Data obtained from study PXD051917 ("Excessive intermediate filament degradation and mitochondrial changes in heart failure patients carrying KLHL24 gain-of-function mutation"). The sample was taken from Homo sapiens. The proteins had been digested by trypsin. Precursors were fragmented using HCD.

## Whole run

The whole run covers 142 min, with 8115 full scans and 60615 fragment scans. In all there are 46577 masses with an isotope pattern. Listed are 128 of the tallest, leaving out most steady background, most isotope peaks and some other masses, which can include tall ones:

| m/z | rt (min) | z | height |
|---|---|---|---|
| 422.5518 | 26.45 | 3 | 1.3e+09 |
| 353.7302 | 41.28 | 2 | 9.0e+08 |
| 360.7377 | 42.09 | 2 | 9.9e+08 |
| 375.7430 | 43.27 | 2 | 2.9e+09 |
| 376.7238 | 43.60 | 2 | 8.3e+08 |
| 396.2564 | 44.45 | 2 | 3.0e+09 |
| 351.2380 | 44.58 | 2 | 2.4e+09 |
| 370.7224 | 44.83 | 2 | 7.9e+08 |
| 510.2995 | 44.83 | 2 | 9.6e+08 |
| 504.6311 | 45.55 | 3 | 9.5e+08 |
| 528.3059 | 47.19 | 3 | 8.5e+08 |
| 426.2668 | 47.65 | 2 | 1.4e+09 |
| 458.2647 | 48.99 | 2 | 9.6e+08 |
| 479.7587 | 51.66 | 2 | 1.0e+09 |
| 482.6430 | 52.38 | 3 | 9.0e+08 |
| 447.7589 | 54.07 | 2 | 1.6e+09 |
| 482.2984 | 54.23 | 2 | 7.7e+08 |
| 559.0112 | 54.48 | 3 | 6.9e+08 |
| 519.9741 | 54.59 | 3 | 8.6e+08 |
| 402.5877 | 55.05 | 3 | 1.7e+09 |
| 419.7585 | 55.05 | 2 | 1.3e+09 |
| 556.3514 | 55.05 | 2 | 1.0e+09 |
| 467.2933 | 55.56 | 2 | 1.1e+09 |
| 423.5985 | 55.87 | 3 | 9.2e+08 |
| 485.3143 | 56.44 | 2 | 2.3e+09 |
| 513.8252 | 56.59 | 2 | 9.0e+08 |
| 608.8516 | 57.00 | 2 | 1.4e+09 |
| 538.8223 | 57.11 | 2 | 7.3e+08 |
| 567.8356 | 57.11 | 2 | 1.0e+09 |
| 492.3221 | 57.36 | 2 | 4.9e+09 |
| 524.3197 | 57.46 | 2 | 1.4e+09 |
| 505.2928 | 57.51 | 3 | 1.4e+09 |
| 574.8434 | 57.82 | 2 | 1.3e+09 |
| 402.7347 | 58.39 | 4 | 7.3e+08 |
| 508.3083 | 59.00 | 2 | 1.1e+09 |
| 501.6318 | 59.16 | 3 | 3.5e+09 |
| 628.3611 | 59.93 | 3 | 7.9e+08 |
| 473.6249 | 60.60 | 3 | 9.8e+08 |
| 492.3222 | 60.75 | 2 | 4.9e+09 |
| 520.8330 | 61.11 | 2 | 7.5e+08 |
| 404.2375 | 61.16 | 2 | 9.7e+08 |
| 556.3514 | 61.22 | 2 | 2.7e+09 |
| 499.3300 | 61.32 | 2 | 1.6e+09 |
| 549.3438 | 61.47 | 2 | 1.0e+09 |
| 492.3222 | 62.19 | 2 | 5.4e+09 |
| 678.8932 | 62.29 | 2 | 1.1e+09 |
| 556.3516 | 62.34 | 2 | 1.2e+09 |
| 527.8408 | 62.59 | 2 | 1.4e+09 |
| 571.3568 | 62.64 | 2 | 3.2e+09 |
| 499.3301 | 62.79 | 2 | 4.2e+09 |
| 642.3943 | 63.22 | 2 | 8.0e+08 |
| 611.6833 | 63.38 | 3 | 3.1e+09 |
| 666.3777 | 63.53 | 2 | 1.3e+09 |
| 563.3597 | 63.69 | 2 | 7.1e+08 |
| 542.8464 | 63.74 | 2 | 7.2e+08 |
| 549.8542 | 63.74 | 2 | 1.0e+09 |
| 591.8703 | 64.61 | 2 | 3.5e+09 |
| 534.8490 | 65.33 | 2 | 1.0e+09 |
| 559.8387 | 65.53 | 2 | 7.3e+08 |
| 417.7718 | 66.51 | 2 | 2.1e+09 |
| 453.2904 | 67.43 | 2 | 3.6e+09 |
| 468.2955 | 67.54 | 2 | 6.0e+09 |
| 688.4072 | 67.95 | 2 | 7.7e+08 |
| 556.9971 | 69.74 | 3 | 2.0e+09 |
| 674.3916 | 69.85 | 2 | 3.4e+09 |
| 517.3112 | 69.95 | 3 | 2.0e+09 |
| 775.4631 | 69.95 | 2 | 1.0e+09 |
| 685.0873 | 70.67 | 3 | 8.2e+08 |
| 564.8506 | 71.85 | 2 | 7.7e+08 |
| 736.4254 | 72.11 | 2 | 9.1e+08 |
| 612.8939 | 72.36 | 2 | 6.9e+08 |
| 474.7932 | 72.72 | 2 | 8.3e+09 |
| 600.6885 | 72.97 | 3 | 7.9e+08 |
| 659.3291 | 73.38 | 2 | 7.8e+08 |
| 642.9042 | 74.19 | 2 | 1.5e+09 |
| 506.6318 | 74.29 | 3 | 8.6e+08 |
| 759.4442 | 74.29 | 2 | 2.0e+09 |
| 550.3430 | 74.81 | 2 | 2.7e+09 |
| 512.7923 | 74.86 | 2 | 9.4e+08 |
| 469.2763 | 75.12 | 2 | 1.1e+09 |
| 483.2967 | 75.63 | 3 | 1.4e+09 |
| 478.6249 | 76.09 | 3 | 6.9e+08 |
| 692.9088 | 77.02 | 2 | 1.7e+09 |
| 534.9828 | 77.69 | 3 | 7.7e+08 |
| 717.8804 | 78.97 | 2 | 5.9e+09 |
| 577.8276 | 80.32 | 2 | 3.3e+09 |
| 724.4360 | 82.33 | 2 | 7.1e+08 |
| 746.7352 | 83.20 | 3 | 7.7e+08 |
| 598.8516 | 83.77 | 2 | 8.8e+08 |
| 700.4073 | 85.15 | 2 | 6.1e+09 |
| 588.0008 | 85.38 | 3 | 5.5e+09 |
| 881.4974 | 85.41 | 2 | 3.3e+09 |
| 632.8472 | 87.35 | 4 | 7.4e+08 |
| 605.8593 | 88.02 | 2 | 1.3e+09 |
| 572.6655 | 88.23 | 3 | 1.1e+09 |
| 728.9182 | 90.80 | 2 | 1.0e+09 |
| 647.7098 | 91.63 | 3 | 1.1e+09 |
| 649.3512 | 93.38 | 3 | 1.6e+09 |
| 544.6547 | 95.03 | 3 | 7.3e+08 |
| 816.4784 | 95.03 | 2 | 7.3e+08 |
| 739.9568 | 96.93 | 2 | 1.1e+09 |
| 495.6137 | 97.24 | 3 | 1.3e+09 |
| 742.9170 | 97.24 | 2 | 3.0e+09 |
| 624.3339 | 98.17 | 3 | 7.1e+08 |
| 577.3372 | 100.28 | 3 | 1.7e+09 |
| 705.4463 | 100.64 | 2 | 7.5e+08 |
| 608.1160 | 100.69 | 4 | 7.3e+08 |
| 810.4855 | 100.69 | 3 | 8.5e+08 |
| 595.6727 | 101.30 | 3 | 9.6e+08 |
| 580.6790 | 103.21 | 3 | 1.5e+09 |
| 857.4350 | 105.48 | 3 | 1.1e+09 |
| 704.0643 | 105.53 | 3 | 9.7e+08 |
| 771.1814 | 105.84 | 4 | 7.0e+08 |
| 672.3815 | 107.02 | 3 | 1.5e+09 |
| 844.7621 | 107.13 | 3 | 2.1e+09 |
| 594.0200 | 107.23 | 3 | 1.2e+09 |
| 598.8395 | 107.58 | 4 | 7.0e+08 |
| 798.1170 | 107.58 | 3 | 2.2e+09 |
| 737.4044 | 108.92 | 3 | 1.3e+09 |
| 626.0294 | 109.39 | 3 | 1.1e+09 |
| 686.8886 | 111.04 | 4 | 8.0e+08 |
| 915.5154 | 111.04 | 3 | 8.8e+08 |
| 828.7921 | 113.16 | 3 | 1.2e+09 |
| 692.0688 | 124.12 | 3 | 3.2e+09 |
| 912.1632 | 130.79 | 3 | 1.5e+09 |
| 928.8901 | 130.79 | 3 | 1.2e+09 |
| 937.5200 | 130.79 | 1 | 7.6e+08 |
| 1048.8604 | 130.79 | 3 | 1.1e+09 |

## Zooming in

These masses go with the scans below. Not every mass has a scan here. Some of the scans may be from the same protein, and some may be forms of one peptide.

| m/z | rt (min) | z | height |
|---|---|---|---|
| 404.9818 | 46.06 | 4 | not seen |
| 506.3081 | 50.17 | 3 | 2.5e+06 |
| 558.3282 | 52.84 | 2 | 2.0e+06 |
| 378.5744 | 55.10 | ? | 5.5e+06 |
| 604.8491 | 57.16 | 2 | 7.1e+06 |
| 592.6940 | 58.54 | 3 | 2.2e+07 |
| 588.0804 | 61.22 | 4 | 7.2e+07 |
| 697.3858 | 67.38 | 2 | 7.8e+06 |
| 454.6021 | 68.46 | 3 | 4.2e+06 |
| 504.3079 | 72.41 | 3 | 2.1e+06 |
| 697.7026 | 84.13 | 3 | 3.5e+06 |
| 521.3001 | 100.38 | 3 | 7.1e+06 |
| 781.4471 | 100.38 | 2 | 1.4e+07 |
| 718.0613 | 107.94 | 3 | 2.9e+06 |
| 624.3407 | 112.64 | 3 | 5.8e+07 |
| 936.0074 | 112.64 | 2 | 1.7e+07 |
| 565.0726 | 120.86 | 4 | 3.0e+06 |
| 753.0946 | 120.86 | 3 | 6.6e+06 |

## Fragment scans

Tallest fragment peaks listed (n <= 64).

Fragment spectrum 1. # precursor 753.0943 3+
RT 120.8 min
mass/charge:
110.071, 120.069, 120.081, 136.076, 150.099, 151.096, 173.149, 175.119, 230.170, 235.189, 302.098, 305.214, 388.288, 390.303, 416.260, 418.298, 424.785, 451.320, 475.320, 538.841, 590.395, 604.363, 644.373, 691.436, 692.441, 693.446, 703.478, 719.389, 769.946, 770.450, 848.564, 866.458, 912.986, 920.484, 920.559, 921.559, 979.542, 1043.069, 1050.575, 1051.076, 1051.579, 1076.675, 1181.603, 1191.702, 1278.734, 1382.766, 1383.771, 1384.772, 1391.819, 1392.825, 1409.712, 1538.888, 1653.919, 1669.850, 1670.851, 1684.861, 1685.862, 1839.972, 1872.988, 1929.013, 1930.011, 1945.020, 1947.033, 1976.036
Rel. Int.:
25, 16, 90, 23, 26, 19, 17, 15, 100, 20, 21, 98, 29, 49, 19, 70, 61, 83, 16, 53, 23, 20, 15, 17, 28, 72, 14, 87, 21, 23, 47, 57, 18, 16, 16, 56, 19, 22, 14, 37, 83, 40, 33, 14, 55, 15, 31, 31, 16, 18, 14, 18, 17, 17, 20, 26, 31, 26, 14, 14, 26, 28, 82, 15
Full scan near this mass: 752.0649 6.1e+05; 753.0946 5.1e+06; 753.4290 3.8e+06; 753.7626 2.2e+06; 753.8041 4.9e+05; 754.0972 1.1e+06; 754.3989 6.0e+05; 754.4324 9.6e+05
Possible identities:
1. [+304.2071]-IGEDFISDLDQLRK[+304.2071] | firm
Peak labels: 451.320 (y1), 848.564 (y4), 424.785 (y4++), 1076.675 (y6), 538.841 (y6++), 1191.702 (y7), 1278.734 (y8), 1391.819 (y9), 1538.888 (y10), 769.946 (y10++), 1653.919 (y11), 1839.972 (y13), 920.484 (y13++), 418.298 (b1), 475.320 (b2), 604.363 (b3), 719.389 (b4), 866.458 (b5), 979.542 (b6), 1181.603 (b8), 1409.712 (b10), 590.395 (y2-NH3), 703.478 (y3-NH3), 390.303 (a1), 302.098 (int GED), 120.081 (imm. F), 305.214 (cleaved tag), 770.450 (y10++ iso1), 1392.825 (y9 iso1)

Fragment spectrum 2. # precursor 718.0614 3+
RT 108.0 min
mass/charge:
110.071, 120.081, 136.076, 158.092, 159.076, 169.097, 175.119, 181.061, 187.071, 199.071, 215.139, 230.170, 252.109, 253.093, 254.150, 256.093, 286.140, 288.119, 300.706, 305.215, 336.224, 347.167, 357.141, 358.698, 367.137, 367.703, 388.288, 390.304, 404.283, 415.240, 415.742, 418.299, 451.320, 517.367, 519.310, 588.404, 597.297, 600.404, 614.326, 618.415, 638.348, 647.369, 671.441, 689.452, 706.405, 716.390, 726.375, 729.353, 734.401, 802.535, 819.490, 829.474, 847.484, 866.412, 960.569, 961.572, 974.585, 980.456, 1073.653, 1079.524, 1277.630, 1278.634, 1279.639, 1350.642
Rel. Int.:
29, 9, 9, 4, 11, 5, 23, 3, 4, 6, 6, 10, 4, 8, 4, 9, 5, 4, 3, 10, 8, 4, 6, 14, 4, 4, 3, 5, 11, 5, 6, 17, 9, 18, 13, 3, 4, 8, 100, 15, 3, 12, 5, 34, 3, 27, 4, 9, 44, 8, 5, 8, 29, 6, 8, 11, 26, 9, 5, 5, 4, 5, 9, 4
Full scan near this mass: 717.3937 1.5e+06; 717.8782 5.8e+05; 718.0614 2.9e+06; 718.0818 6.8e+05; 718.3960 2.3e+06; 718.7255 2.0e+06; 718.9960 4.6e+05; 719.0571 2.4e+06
Possible identities:
1. [+304.2071]-LVTAIGDVVNHDPAVGDR | firm
Peak labels: 175.119 (y1), 347.167 (y3), 614.326 (y6), 729.353 (y7), 866.412 (y8), 980.456 (y9), 1079.524 (y10), 1350.642 (y13), 418.299 (b1), 517.367 (b2), 618.415 (b3), 689.452 (b4), 802.535 (b5), 974.585 (b7), 1073.653 (b8), 158.092 (y1-NH3), 597.297 (y6-NH3), 600.404 (b3-H2O), 671.441 (b4-H2O), 390.304 (a1), 169.097 (int PA), 252.109 (int NH), 253.093 (int HD), 286.140 (int IGD), 367.137 (int NHD), 110.071 (imm. H), 305.215 (cleaved tag)

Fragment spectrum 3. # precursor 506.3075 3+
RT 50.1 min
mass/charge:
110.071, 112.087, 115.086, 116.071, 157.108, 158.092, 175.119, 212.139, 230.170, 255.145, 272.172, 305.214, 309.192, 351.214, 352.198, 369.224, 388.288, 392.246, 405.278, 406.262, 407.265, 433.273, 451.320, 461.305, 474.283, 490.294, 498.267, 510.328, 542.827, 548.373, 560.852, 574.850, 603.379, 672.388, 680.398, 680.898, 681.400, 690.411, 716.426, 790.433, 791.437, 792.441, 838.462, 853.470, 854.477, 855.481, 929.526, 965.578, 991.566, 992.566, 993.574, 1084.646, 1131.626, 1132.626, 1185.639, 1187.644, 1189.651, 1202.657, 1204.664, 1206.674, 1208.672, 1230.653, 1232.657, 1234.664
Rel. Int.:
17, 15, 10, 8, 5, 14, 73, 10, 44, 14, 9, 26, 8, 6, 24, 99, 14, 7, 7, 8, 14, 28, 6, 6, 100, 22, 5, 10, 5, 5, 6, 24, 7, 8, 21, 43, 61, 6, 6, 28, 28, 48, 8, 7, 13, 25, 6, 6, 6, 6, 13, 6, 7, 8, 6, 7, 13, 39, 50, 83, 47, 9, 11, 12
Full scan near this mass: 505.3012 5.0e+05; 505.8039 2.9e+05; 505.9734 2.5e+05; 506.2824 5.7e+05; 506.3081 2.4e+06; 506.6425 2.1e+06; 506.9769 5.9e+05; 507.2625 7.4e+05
Possible identities:
1. [+304.2071]-QGPK[+304.2071]EPPR | firm
Peak labels: 175.119 (y1), 272.172 (y2), 369.224 (y3), 498.267 (y4), 1084.646 (y7), 542.827 (y7++), 433.273 (b1), 490.294 (b2), 510.328 (b4++), 574.850 (b5++), 157.108 (y1-H2O), 158.092 (y1-NH3), 255.145 (y2-NH3), 351.214 (y3-H2O), 352.198 (y3-NH3), 405.278 (a1), 716.426 (int GPK[+304.2071]E), 112.087 (imm. R-NH3), 305.214 (cleaved tag)

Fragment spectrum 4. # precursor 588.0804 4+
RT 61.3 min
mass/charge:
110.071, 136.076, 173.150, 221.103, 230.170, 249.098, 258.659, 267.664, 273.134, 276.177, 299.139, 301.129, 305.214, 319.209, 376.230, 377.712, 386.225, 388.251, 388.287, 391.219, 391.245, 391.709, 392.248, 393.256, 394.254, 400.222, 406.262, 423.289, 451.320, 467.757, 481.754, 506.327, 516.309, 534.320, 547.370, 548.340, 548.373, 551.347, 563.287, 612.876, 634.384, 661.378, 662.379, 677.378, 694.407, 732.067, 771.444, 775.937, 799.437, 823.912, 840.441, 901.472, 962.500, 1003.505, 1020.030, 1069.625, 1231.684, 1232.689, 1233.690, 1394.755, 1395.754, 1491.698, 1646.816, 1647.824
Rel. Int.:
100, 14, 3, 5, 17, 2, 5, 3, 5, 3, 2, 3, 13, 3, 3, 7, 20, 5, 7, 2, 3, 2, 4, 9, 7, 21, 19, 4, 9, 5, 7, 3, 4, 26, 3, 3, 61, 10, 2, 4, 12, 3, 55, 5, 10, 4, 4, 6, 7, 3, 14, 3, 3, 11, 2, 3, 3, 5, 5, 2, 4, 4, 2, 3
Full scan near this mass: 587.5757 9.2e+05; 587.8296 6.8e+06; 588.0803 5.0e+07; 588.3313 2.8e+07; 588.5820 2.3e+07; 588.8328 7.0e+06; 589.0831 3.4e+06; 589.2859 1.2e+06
Possible identities:
1. [+304.2071]-TQQHYYEK[+304.2071]DPK[+304.2071] | firm
Peak labels: 451.320 (y1), 548.373 (y2), 612.876 (y5++), 694.407 (y6++), 775.937 (y7++), 406.262 (b1), 534.320 (b2), 662.379 (b3), 799.437 (b4), 400.222 (b4++), 962.500 (b5), 481.754 (b5++), 563.287 (b6++), 901.472 (b9++), 516.309 (b2-H2O), 391.219 (b4-H2O++), 391.709 (b4-NH3++), 506.327 (a2), 634.384 (a3), 771.444 (a4), 273.134 (int HY-CO), 301.129 (int HY), 548.340 (int K[+304.2071]D), 677.378 (int EK[+304.2071]D), 840.441 (int YEK[+304.2071]D), 110.071 (imm. H), 136.076 (imm. Y), 305.214 (cleaved tag)

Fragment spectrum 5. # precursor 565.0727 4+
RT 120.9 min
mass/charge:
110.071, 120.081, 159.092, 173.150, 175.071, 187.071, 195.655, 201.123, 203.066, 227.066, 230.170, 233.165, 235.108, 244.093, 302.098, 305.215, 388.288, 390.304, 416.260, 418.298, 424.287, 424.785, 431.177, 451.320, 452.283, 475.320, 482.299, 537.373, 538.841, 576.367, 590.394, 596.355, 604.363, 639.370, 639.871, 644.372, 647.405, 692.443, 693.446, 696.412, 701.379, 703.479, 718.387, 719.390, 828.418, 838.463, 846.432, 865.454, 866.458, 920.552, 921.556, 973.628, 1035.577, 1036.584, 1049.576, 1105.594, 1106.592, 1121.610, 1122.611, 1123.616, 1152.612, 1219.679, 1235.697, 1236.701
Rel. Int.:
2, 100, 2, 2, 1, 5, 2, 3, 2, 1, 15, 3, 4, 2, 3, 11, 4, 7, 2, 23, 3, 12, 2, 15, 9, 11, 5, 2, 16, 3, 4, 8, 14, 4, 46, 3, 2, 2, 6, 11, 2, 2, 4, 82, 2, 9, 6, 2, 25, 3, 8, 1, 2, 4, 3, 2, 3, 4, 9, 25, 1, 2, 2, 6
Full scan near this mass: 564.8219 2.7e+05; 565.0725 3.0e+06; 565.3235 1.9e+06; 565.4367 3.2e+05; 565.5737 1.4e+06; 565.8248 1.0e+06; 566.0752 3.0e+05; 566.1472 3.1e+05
The same neutral mass as scan 1, in a different charge state and at about the same time. Recurring here: scan 1's b1, b2, b3, b4, b5, y1, y4++ and y6++.
Possible identities:
1. [+304.2071]-IGEDFISDLDQLRK[+304.2071] | firm
Peak labels: 451.320 (y1), 424.785 (y4++), 482.299 (y5++), 538.841 (y6++), 596.355 (y7++), 639.871 (y8++), 696.412 (y9++), 418.298 (b1), 475.320 (b2), 604.363 (b3), 719.390 (b4), 866.458 (b5), 590.394 (y2-NH3), 703.479 (y3-NH3), 701.379 (b4-H2O), 390.304 (a1), 576.367 (a3), 838.463 (a5), 175.071 (int SD-CO), 187.071 (int GE), 201.123 (int IS), 203.066 (int SD), 244.093 (int DQ), 302.098 (int GED), 431.177 (int SDLD), 120.081 (imm. F), 305.215 (cleaved tag)

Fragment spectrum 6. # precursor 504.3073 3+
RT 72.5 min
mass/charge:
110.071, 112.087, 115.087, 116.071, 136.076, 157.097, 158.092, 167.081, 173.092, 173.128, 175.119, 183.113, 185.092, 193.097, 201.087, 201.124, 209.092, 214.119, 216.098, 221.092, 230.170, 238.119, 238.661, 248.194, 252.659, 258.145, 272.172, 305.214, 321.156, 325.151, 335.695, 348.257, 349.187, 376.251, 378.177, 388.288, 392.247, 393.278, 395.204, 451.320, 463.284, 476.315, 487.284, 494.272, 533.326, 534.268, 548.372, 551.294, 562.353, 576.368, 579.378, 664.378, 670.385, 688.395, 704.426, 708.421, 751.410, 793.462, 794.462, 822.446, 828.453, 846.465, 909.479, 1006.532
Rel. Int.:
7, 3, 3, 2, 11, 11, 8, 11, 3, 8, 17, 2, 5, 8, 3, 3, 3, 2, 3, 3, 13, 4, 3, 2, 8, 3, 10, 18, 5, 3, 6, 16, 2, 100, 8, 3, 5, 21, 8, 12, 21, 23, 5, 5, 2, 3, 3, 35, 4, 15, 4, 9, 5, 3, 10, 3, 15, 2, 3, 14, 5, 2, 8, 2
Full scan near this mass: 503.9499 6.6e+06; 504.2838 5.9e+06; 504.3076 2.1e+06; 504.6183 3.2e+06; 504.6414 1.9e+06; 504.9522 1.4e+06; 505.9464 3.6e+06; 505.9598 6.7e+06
Possible identities:
1. [+304.2071]-SALQVEQK[+304.2071] | good
Peak labels: 451.320 (y1), 579.378 (y2), 708.421 (y3), 392.247 (b1), 463.284 (b2), 576.368 (b3), 704.426 (b4), 562.353 (y2-NH3), 548.372 (a3), 305.214 (cleaved tag)
Apparently also in the isolation window: [+304.2071]-AQPSASLGVGYR (3+), giving 175.119 (y1), 395.204 (y3), 494.272 (y4), 551.294 (y5), 664.378 (y6), 688.395 (b4), 751.410 (y7), 822.446 (y8), 846.465 (b6), 909.479 (y9), 1006.532 (y10)

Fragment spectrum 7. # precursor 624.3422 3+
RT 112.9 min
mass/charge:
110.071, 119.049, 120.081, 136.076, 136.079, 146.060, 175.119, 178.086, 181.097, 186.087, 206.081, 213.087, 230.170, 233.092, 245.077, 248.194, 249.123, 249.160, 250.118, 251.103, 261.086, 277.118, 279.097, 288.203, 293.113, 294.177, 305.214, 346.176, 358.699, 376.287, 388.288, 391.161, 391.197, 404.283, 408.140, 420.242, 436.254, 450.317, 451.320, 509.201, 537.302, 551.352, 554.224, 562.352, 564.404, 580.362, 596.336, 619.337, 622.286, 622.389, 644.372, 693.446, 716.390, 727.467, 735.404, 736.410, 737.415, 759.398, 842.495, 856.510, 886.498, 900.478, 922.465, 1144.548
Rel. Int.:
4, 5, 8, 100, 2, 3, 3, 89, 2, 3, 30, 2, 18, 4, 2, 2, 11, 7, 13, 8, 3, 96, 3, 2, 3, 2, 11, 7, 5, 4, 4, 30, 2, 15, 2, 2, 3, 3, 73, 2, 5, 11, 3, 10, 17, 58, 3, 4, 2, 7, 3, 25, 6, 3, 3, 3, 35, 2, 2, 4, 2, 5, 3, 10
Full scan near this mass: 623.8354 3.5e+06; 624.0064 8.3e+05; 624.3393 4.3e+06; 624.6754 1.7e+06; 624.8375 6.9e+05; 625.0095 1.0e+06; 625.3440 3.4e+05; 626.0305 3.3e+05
Possible identities:
1. [+304.2071]-VFADYEDYIK[+304.2071] | firm
Peak labels: 451.320 (y1), 564.404 (y2), 727.467 (y3), 842.495 (y4), 404.283 (b1), 551.352 (b2), 622.389 (b3), 737.415 (b4), 900.478 (b5), 1144.548 (b7), 376.287 (a1), 408.140 (int DYE), 120.081 (imm. F), 136.076 (imm. Y), 305.214 (cleaved tag)

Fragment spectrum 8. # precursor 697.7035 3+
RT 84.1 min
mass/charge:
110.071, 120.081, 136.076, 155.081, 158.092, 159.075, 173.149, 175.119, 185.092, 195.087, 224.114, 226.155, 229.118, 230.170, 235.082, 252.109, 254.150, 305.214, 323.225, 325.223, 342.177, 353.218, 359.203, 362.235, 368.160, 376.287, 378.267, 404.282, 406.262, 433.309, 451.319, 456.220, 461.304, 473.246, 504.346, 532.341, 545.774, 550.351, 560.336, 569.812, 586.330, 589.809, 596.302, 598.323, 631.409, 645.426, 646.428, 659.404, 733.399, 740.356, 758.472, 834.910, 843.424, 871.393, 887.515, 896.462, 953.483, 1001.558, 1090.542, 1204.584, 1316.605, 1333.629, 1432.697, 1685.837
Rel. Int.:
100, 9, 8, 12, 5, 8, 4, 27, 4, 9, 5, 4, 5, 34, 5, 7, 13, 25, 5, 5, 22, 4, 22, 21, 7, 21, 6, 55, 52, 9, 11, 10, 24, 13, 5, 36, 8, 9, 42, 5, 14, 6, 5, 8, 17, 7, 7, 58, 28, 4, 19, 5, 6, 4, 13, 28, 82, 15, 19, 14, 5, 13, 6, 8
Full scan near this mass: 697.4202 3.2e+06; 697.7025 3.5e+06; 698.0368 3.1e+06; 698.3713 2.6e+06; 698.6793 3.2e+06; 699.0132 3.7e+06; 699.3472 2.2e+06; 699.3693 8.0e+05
Possible identities:
1. [+304.2071]-TPGVVENHGYFLNPSR | firm
Peak labels: 175.119 (y1), 359.203 (y3), 473.246 (y4), 586.330 (y5), 733.399 (y6), 896.462 (y7), 953.483 (y8), 1090.542 (y9), 545.774 (y9++), 1204.584 (y10), 1333.629 (y11), 1432.697 (y12), 1685.837 (y15), 843.424 (y15++), 406.262 (b1), 560.336 (b3), 659.404 (b4), 758.472 (b5), 887.515 (b6), 1001.558 (b7), 569.812 (b8++), 598.323 (b9++), 158.092 (y1-NH3), 342.177 (y3-NH3), 456.220 (y4-NH3), 1316.605 (y11-NH3), 834.910 (y15-NH3++), 589.809 (b9-NH3++), 378.267 (a1), 532.341 (a3), 631.409 (a4), 155.081 (int PG), 185.092 (int PS), 195.087 (int HG), 224.114 (int NH-CO), 229.118 (int VE), 252.109 (int NH), 254.150 (int PGV), 353.218 (int PGVV), 368.160 (int GYF), 596.302 (int PGVVEN), 110.071 (imm. H), 120.081 (imm. F), 136.076 (imm. Y), 305.214 (cleaved tag)

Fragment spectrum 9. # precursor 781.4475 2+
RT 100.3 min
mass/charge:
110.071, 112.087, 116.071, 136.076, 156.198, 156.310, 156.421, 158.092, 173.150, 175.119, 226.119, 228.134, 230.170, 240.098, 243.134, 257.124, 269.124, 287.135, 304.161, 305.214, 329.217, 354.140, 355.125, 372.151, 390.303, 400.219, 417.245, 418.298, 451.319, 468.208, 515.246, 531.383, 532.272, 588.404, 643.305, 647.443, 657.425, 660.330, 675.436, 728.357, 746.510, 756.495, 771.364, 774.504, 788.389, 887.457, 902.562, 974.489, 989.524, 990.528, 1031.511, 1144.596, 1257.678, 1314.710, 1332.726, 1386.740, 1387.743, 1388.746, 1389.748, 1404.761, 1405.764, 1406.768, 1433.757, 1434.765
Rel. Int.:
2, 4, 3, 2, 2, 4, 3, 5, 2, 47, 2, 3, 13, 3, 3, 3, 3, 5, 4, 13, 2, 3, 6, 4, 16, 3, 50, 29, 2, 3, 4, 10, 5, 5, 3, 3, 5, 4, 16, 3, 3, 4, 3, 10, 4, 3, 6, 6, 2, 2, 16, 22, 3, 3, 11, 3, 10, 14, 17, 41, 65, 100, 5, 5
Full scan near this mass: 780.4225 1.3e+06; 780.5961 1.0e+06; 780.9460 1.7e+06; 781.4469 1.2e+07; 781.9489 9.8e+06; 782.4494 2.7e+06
Possible identities:
1. [+304.2071]-LLGSVQQDLER | firm
Peak labels: 175.119 (y1), 304.161 (y2), 417.245 (y3), 532.272 (y4), 660.330 (y5), 788.389 (y6), 887.457 (y7), 974.489 (y8), 1031.511 (y9), 1144.596 (y10), 418.298 (b1), 531.383 (b2), 588.404 (b3), 675.436 (b4), 774.504 (b5), 902.562 (b6), 158.092 (y1-NH3), 287.135 (y2-NH3), 400.219 (y3-NH3), 515.246 (y4-NH3), 643.305 (y5-NH3), 771.364 (y6-NH3), 657.425 (b4-H2O), 756.495 (b5-H2O), 390.303 (a1), 647.443 (a4), 746.510 (a5), 228.134 (int VQ), 243.134 (int LE), 257.124 (int QQ), 372.151 (int QQD), 112.087 (imm. R-NH3), 305.214 (cleaved tag)

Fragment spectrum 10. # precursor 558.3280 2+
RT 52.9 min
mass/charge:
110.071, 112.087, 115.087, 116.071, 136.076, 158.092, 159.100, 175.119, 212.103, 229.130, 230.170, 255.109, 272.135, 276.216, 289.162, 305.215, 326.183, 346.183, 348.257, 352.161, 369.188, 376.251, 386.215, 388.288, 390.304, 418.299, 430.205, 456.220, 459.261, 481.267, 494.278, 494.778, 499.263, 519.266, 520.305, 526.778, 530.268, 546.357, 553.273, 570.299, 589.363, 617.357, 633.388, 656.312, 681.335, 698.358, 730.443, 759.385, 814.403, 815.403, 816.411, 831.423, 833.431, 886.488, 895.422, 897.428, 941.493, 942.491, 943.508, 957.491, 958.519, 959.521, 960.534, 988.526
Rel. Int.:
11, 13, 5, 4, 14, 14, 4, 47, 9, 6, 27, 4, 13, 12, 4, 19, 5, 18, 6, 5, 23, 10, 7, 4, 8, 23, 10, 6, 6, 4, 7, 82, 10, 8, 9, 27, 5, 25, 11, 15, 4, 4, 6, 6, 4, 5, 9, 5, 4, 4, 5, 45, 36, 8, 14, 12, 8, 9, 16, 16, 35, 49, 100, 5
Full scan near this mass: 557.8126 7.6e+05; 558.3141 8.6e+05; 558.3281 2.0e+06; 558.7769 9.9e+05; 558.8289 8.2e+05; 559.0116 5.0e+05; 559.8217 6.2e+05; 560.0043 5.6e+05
Possible identities:
1. [+304.2071]-LQPSPNR | firm
Peak labels: 175.119 (y1), 289.162 (y2), 386.215 (y3), 570.299 (y5), 698.358 (y6), 418.299 (b1), 546.357 (b2), 730.443 (b4), 158.092 (y1-NH3), 272.135 (y2-NH3), 369.188 (y3-NH3), 456.220 (y4-NH3), 553.273 (y5-NH3), 681.335 (y6-NH3), 390.304 (a1), 112.087 (imm. R-NH3), 305.215 (cleaved tag)

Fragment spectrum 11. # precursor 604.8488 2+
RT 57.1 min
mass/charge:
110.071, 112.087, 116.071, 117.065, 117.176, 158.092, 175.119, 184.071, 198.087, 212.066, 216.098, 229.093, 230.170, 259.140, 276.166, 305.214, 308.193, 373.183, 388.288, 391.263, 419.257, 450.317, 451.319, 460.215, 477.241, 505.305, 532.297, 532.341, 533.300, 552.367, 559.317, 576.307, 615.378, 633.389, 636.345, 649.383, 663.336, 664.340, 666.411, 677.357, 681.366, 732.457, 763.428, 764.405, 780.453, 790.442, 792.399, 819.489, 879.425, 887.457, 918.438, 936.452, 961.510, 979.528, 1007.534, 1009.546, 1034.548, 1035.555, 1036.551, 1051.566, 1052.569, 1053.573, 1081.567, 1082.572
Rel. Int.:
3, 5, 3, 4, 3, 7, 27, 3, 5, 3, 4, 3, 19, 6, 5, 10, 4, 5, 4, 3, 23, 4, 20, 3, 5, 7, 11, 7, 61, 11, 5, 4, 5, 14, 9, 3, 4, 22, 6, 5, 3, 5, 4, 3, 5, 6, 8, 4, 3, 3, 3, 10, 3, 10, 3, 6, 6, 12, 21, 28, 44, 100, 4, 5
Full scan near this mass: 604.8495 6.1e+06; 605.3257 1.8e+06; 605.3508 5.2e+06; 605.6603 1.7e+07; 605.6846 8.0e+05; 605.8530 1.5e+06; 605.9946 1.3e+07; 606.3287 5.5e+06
Possible identities:
1. [+304.2071]-NLTVSNTR | firm
Peak labels: 175.119 (y1), 276.166 (y2), 477.241 (y4), 576.307 (y5), 677.357 (y6), 790.442 (y7), 419.257 (b1), 532.341 (b2), 633.389 (b3), 732.457 (b4), 819.489 (b5), 158.092 (y1-NH3), 259.140 (y2-NH3), 373.183 (y3-NH3), 460.215 (y4-NH3), 615.378 (b3-H2O), 391.263 (a1), 112.087 (imm. R-NH3), 305.214 (cleaved tag)

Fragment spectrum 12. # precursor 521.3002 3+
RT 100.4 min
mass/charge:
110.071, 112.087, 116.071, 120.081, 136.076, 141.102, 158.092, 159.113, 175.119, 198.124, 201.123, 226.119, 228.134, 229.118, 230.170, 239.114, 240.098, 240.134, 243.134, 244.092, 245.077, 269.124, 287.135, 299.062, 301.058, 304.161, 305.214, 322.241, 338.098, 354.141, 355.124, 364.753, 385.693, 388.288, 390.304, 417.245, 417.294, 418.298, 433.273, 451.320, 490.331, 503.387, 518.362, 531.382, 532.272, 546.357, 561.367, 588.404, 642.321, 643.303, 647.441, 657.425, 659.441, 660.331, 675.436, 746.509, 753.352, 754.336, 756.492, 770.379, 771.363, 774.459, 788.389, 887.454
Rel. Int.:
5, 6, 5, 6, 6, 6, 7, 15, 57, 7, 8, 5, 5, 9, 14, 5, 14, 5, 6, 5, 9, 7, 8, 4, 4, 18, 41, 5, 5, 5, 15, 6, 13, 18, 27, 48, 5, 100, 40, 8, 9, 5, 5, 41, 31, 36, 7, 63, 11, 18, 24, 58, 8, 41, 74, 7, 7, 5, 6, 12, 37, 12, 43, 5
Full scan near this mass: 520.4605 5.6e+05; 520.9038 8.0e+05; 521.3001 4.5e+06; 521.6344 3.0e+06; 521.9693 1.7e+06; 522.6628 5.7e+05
Same neutral mass as scan 9, at another charge and at about the same time. The peaks in common include scan 9's b4, y1, y2, y3, y4, y5, y6 and y7.
Possible identities:
1. [+304.2071]-LLGSVQQDLER | firm
Peak labels: 175.119 (y1), 304.161 (y2), 417.245 (y3), 532.272 (y4), 660.331 (y5), 788.389 (y6), 887.454 (y7), 418.298 (b1), 531.382 (b2), 588.404 (b3), 675.436 (b4), 158.092 (y1-NH3), 287.135 (y2-NH3), 642.321 (y5-H2O), 643.303 (y5-NH3), 770.379 (y6-H2O), 771.363 (y6-NH3), 385.693 (y6-H2O++), 657.425 (b4-H2O), 756.492 (b5-H2O), 390.304 (a1), 503.387 (a2), 647.441 (a4), 201.123 (int DL-CO), 228.134 (int VQ), 229.118 (int DL), 243.134 (int LE), 244.092 (int QD), 112.087 (imm. R-NH3), 305.214 (cleaved tag)

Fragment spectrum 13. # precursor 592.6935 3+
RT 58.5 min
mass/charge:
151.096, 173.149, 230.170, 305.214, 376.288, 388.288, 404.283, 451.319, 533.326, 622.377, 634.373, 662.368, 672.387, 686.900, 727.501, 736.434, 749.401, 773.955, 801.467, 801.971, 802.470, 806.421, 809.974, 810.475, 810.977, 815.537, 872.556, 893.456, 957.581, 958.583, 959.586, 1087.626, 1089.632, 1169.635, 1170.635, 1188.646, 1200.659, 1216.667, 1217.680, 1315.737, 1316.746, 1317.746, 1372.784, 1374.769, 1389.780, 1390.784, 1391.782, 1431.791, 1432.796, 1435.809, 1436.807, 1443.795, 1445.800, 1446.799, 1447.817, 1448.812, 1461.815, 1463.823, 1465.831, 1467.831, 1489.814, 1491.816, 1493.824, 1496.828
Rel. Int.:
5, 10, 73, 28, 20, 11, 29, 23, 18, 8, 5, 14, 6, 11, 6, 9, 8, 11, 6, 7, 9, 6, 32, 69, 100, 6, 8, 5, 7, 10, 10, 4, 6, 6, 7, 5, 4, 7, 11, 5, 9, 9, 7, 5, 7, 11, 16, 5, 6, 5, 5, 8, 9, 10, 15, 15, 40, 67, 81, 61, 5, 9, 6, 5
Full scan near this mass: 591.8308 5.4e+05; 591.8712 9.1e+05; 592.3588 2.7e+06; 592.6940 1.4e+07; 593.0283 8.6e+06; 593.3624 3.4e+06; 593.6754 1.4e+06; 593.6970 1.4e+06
Possible identities:
1. [+304.2071]-VEESGSK[+304.2071]K[+304.2071] | good
Peak labels: 451.319 (y1), 622.377 (y6++), 1372.784 (y7), 686.900 (y7++), 404.283 (b1), 533.326 (b2), 662.368 (b3), 749.401 (b4), 806.421 (b5), 893.456 (b6), 376.288 (a1), 634.373 (a3), 305.214 (cleaved tag)

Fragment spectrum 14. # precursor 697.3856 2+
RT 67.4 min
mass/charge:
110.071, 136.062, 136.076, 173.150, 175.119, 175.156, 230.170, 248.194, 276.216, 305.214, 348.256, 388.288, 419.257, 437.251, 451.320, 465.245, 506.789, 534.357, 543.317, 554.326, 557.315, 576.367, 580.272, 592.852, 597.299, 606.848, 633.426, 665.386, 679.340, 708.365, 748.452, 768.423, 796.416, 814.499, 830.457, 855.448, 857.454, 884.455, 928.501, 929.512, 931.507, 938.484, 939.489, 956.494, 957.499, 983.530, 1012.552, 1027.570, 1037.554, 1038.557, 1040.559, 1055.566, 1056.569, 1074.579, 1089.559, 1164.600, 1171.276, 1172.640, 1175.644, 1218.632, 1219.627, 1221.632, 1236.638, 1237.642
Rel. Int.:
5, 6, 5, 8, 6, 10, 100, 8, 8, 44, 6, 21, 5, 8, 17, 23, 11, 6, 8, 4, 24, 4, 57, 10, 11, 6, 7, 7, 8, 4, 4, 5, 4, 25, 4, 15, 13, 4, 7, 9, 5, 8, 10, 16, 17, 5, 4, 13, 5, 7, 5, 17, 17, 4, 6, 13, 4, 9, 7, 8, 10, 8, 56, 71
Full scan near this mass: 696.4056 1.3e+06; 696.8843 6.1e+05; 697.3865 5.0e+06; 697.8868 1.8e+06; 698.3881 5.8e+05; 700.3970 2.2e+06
Possible identities: no confident match

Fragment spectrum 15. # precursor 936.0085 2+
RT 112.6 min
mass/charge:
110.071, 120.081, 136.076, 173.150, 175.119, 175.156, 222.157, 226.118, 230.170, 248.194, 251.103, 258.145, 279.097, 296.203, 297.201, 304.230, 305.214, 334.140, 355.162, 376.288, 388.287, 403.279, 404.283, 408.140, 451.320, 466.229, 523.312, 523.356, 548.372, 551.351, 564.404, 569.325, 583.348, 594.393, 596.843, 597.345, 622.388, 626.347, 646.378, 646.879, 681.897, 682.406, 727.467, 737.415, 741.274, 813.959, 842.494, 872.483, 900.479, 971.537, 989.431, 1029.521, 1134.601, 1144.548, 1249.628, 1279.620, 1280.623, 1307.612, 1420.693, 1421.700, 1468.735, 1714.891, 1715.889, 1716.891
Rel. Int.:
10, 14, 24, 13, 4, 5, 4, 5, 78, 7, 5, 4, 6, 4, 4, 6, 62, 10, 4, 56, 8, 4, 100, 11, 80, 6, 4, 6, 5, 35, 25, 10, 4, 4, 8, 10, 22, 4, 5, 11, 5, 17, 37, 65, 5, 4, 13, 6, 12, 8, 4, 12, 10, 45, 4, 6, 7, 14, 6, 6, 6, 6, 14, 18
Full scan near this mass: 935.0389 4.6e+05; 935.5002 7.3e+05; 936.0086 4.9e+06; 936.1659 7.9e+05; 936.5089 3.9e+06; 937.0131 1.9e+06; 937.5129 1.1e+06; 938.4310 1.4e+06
Same neutral mass as scan 7, at another charge and at about the same time. Shared peaks include scan 7's b3, b4, b5, b7, y1, y2, y3 and y4.
Possible identities:
1. [+304.2071]-VFADYEDYIK[+304.2071] | firm
Peak labels: 451.320 (y1), 564.404 (y2), 727.467 (y3), 842.494 (y4), 971.537 (y5), 1134.601 (y6), 1249.628 (y7), 404.283 (b1), 551.351 (b2), 622.388 (b3), 737.415 (b4), 900.479 (b5), 1029.521 (b6), 1144.548 (b7), 1307.612 (b8), 1420.693 (b9), 376.288 (a1), 523.356 (a2), 594.393 (a3), 872.483 (a5), 1279.620 (a8), 251.103 (int DY-CO), 279.097 (int DY), 334.140 (int FAD), 408.140 (int DYE), 120.081 (imm. F), 136.076 (imm. Y), 305.214 (cleaved tag), 1280.623 (a8 iso1), 1421.700 (b9 iso1)

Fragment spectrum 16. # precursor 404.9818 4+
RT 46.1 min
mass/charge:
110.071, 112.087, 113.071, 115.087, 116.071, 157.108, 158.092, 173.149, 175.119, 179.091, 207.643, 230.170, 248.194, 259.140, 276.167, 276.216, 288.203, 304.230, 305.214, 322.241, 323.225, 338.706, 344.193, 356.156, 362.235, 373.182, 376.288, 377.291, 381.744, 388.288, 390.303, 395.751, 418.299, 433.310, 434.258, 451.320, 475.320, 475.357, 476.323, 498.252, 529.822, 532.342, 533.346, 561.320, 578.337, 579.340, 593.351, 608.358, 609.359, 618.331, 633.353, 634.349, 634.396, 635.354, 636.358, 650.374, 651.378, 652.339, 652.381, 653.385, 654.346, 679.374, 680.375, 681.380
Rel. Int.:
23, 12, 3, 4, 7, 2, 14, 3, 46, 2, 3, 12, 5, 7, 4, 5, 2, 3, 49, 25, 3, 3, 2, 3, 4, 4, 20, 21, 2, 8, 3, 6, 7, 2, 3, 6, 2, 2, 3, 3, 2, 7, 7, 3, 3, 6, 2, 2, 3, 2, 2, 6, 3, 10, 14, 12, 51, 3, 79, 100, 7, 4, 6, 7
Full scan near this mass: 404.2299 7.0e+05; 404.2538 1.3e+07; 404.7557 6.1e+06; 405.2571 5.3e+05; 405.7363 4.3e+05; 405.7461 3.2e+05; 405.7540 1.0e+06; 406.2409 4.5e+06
Possible identities: none found

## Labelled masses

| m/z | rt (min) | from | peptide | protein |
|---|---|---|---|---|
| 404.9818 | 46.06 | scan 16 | unassigned | - |
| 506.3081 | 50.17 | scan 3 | [+304.2071]-QGPK[+304.2071]EPPR | PBXIP1 |
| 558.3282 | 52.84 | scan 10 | [+304.2071]-LQPSPNR | ASAP2 |
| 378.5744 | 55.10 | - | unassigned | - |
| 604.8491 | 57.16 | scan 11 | [+304.2071]-NLTVSNTR | UBE4A |
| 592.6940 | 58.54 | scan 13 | [+304.2071]-VEESGSK[+304.2071]K[+304.2071] | PBXIP1 |
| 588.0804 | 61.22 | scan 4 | [+304.2071]-TQQHYYEK[+304.2071]DPK[+304.2071] | PYGM |
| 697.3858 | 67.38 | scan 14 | unassigned | - |
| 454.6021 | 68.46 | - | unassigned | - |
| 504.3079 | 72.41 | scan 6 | [+304.2071]-SALQVEQK[+304.2071] | ASAP2 |
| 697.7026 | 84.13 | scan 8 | [+304.2071]-TPGVVENHGYFLNPSR | UBE4A |
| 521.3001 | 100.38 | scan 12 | [+304.2071]-LLGSVQQDLER | PBXIP1 |
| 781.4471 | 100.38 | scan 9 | [+304.2071]-LLGSVQQDLER | PBXIP1 |
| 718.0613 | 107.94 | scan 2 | [+304.2071]-LVTAIGDVVNHDPAVGDR | PYGM |
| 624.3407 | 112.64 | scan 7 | [+304.2071]-VFADYEDYIK[+304.2071] | PYGM |
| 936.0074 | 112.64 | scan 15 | [+304.2071]-VFADYEDYIK[+304.2071] | PYGM |
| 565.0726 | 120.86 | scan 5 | [+304.2071]-IGEDFISDLDQLRK[+304.2071] | PYGM |
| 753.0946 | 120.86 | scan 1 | [+304.2071]-IGEDFISDLDQLRK[+304.2071] | PYGM |

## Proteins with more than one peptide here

- Scans 1, 2, 4, 5, 7 and 15: 4 peptides of Glycogen phosphorylase, muscle form (PYGM, P11217). These scans cover residues 71-81, 508-521, 623-640 and 774-783 of its 842 residues.
- Scans 3, 9, 12 and 13: 3 peptides of Pre-B-cell leukemia transcription factor-interacting protein 1 (PBXIP1, Q96AQ6). These scans cover residues 404-414, 524-531 and 536-543 of its 731 residues.
- Scans 6 and 10: 2 peptides of Arf-GAP with SH3 domain, ANK repeat and PH domain-containing protein 2 (ASAP2, O43150). These scans cover residues 275-282 and 709-715 of its 1006 residues.
- Scans 8 and 11: 2 peptides of Ubiquitin conjugation factor E4 A (UBE4A, Q14139). These scans cover residues 204-211 and 342-357 of its 1066 residues.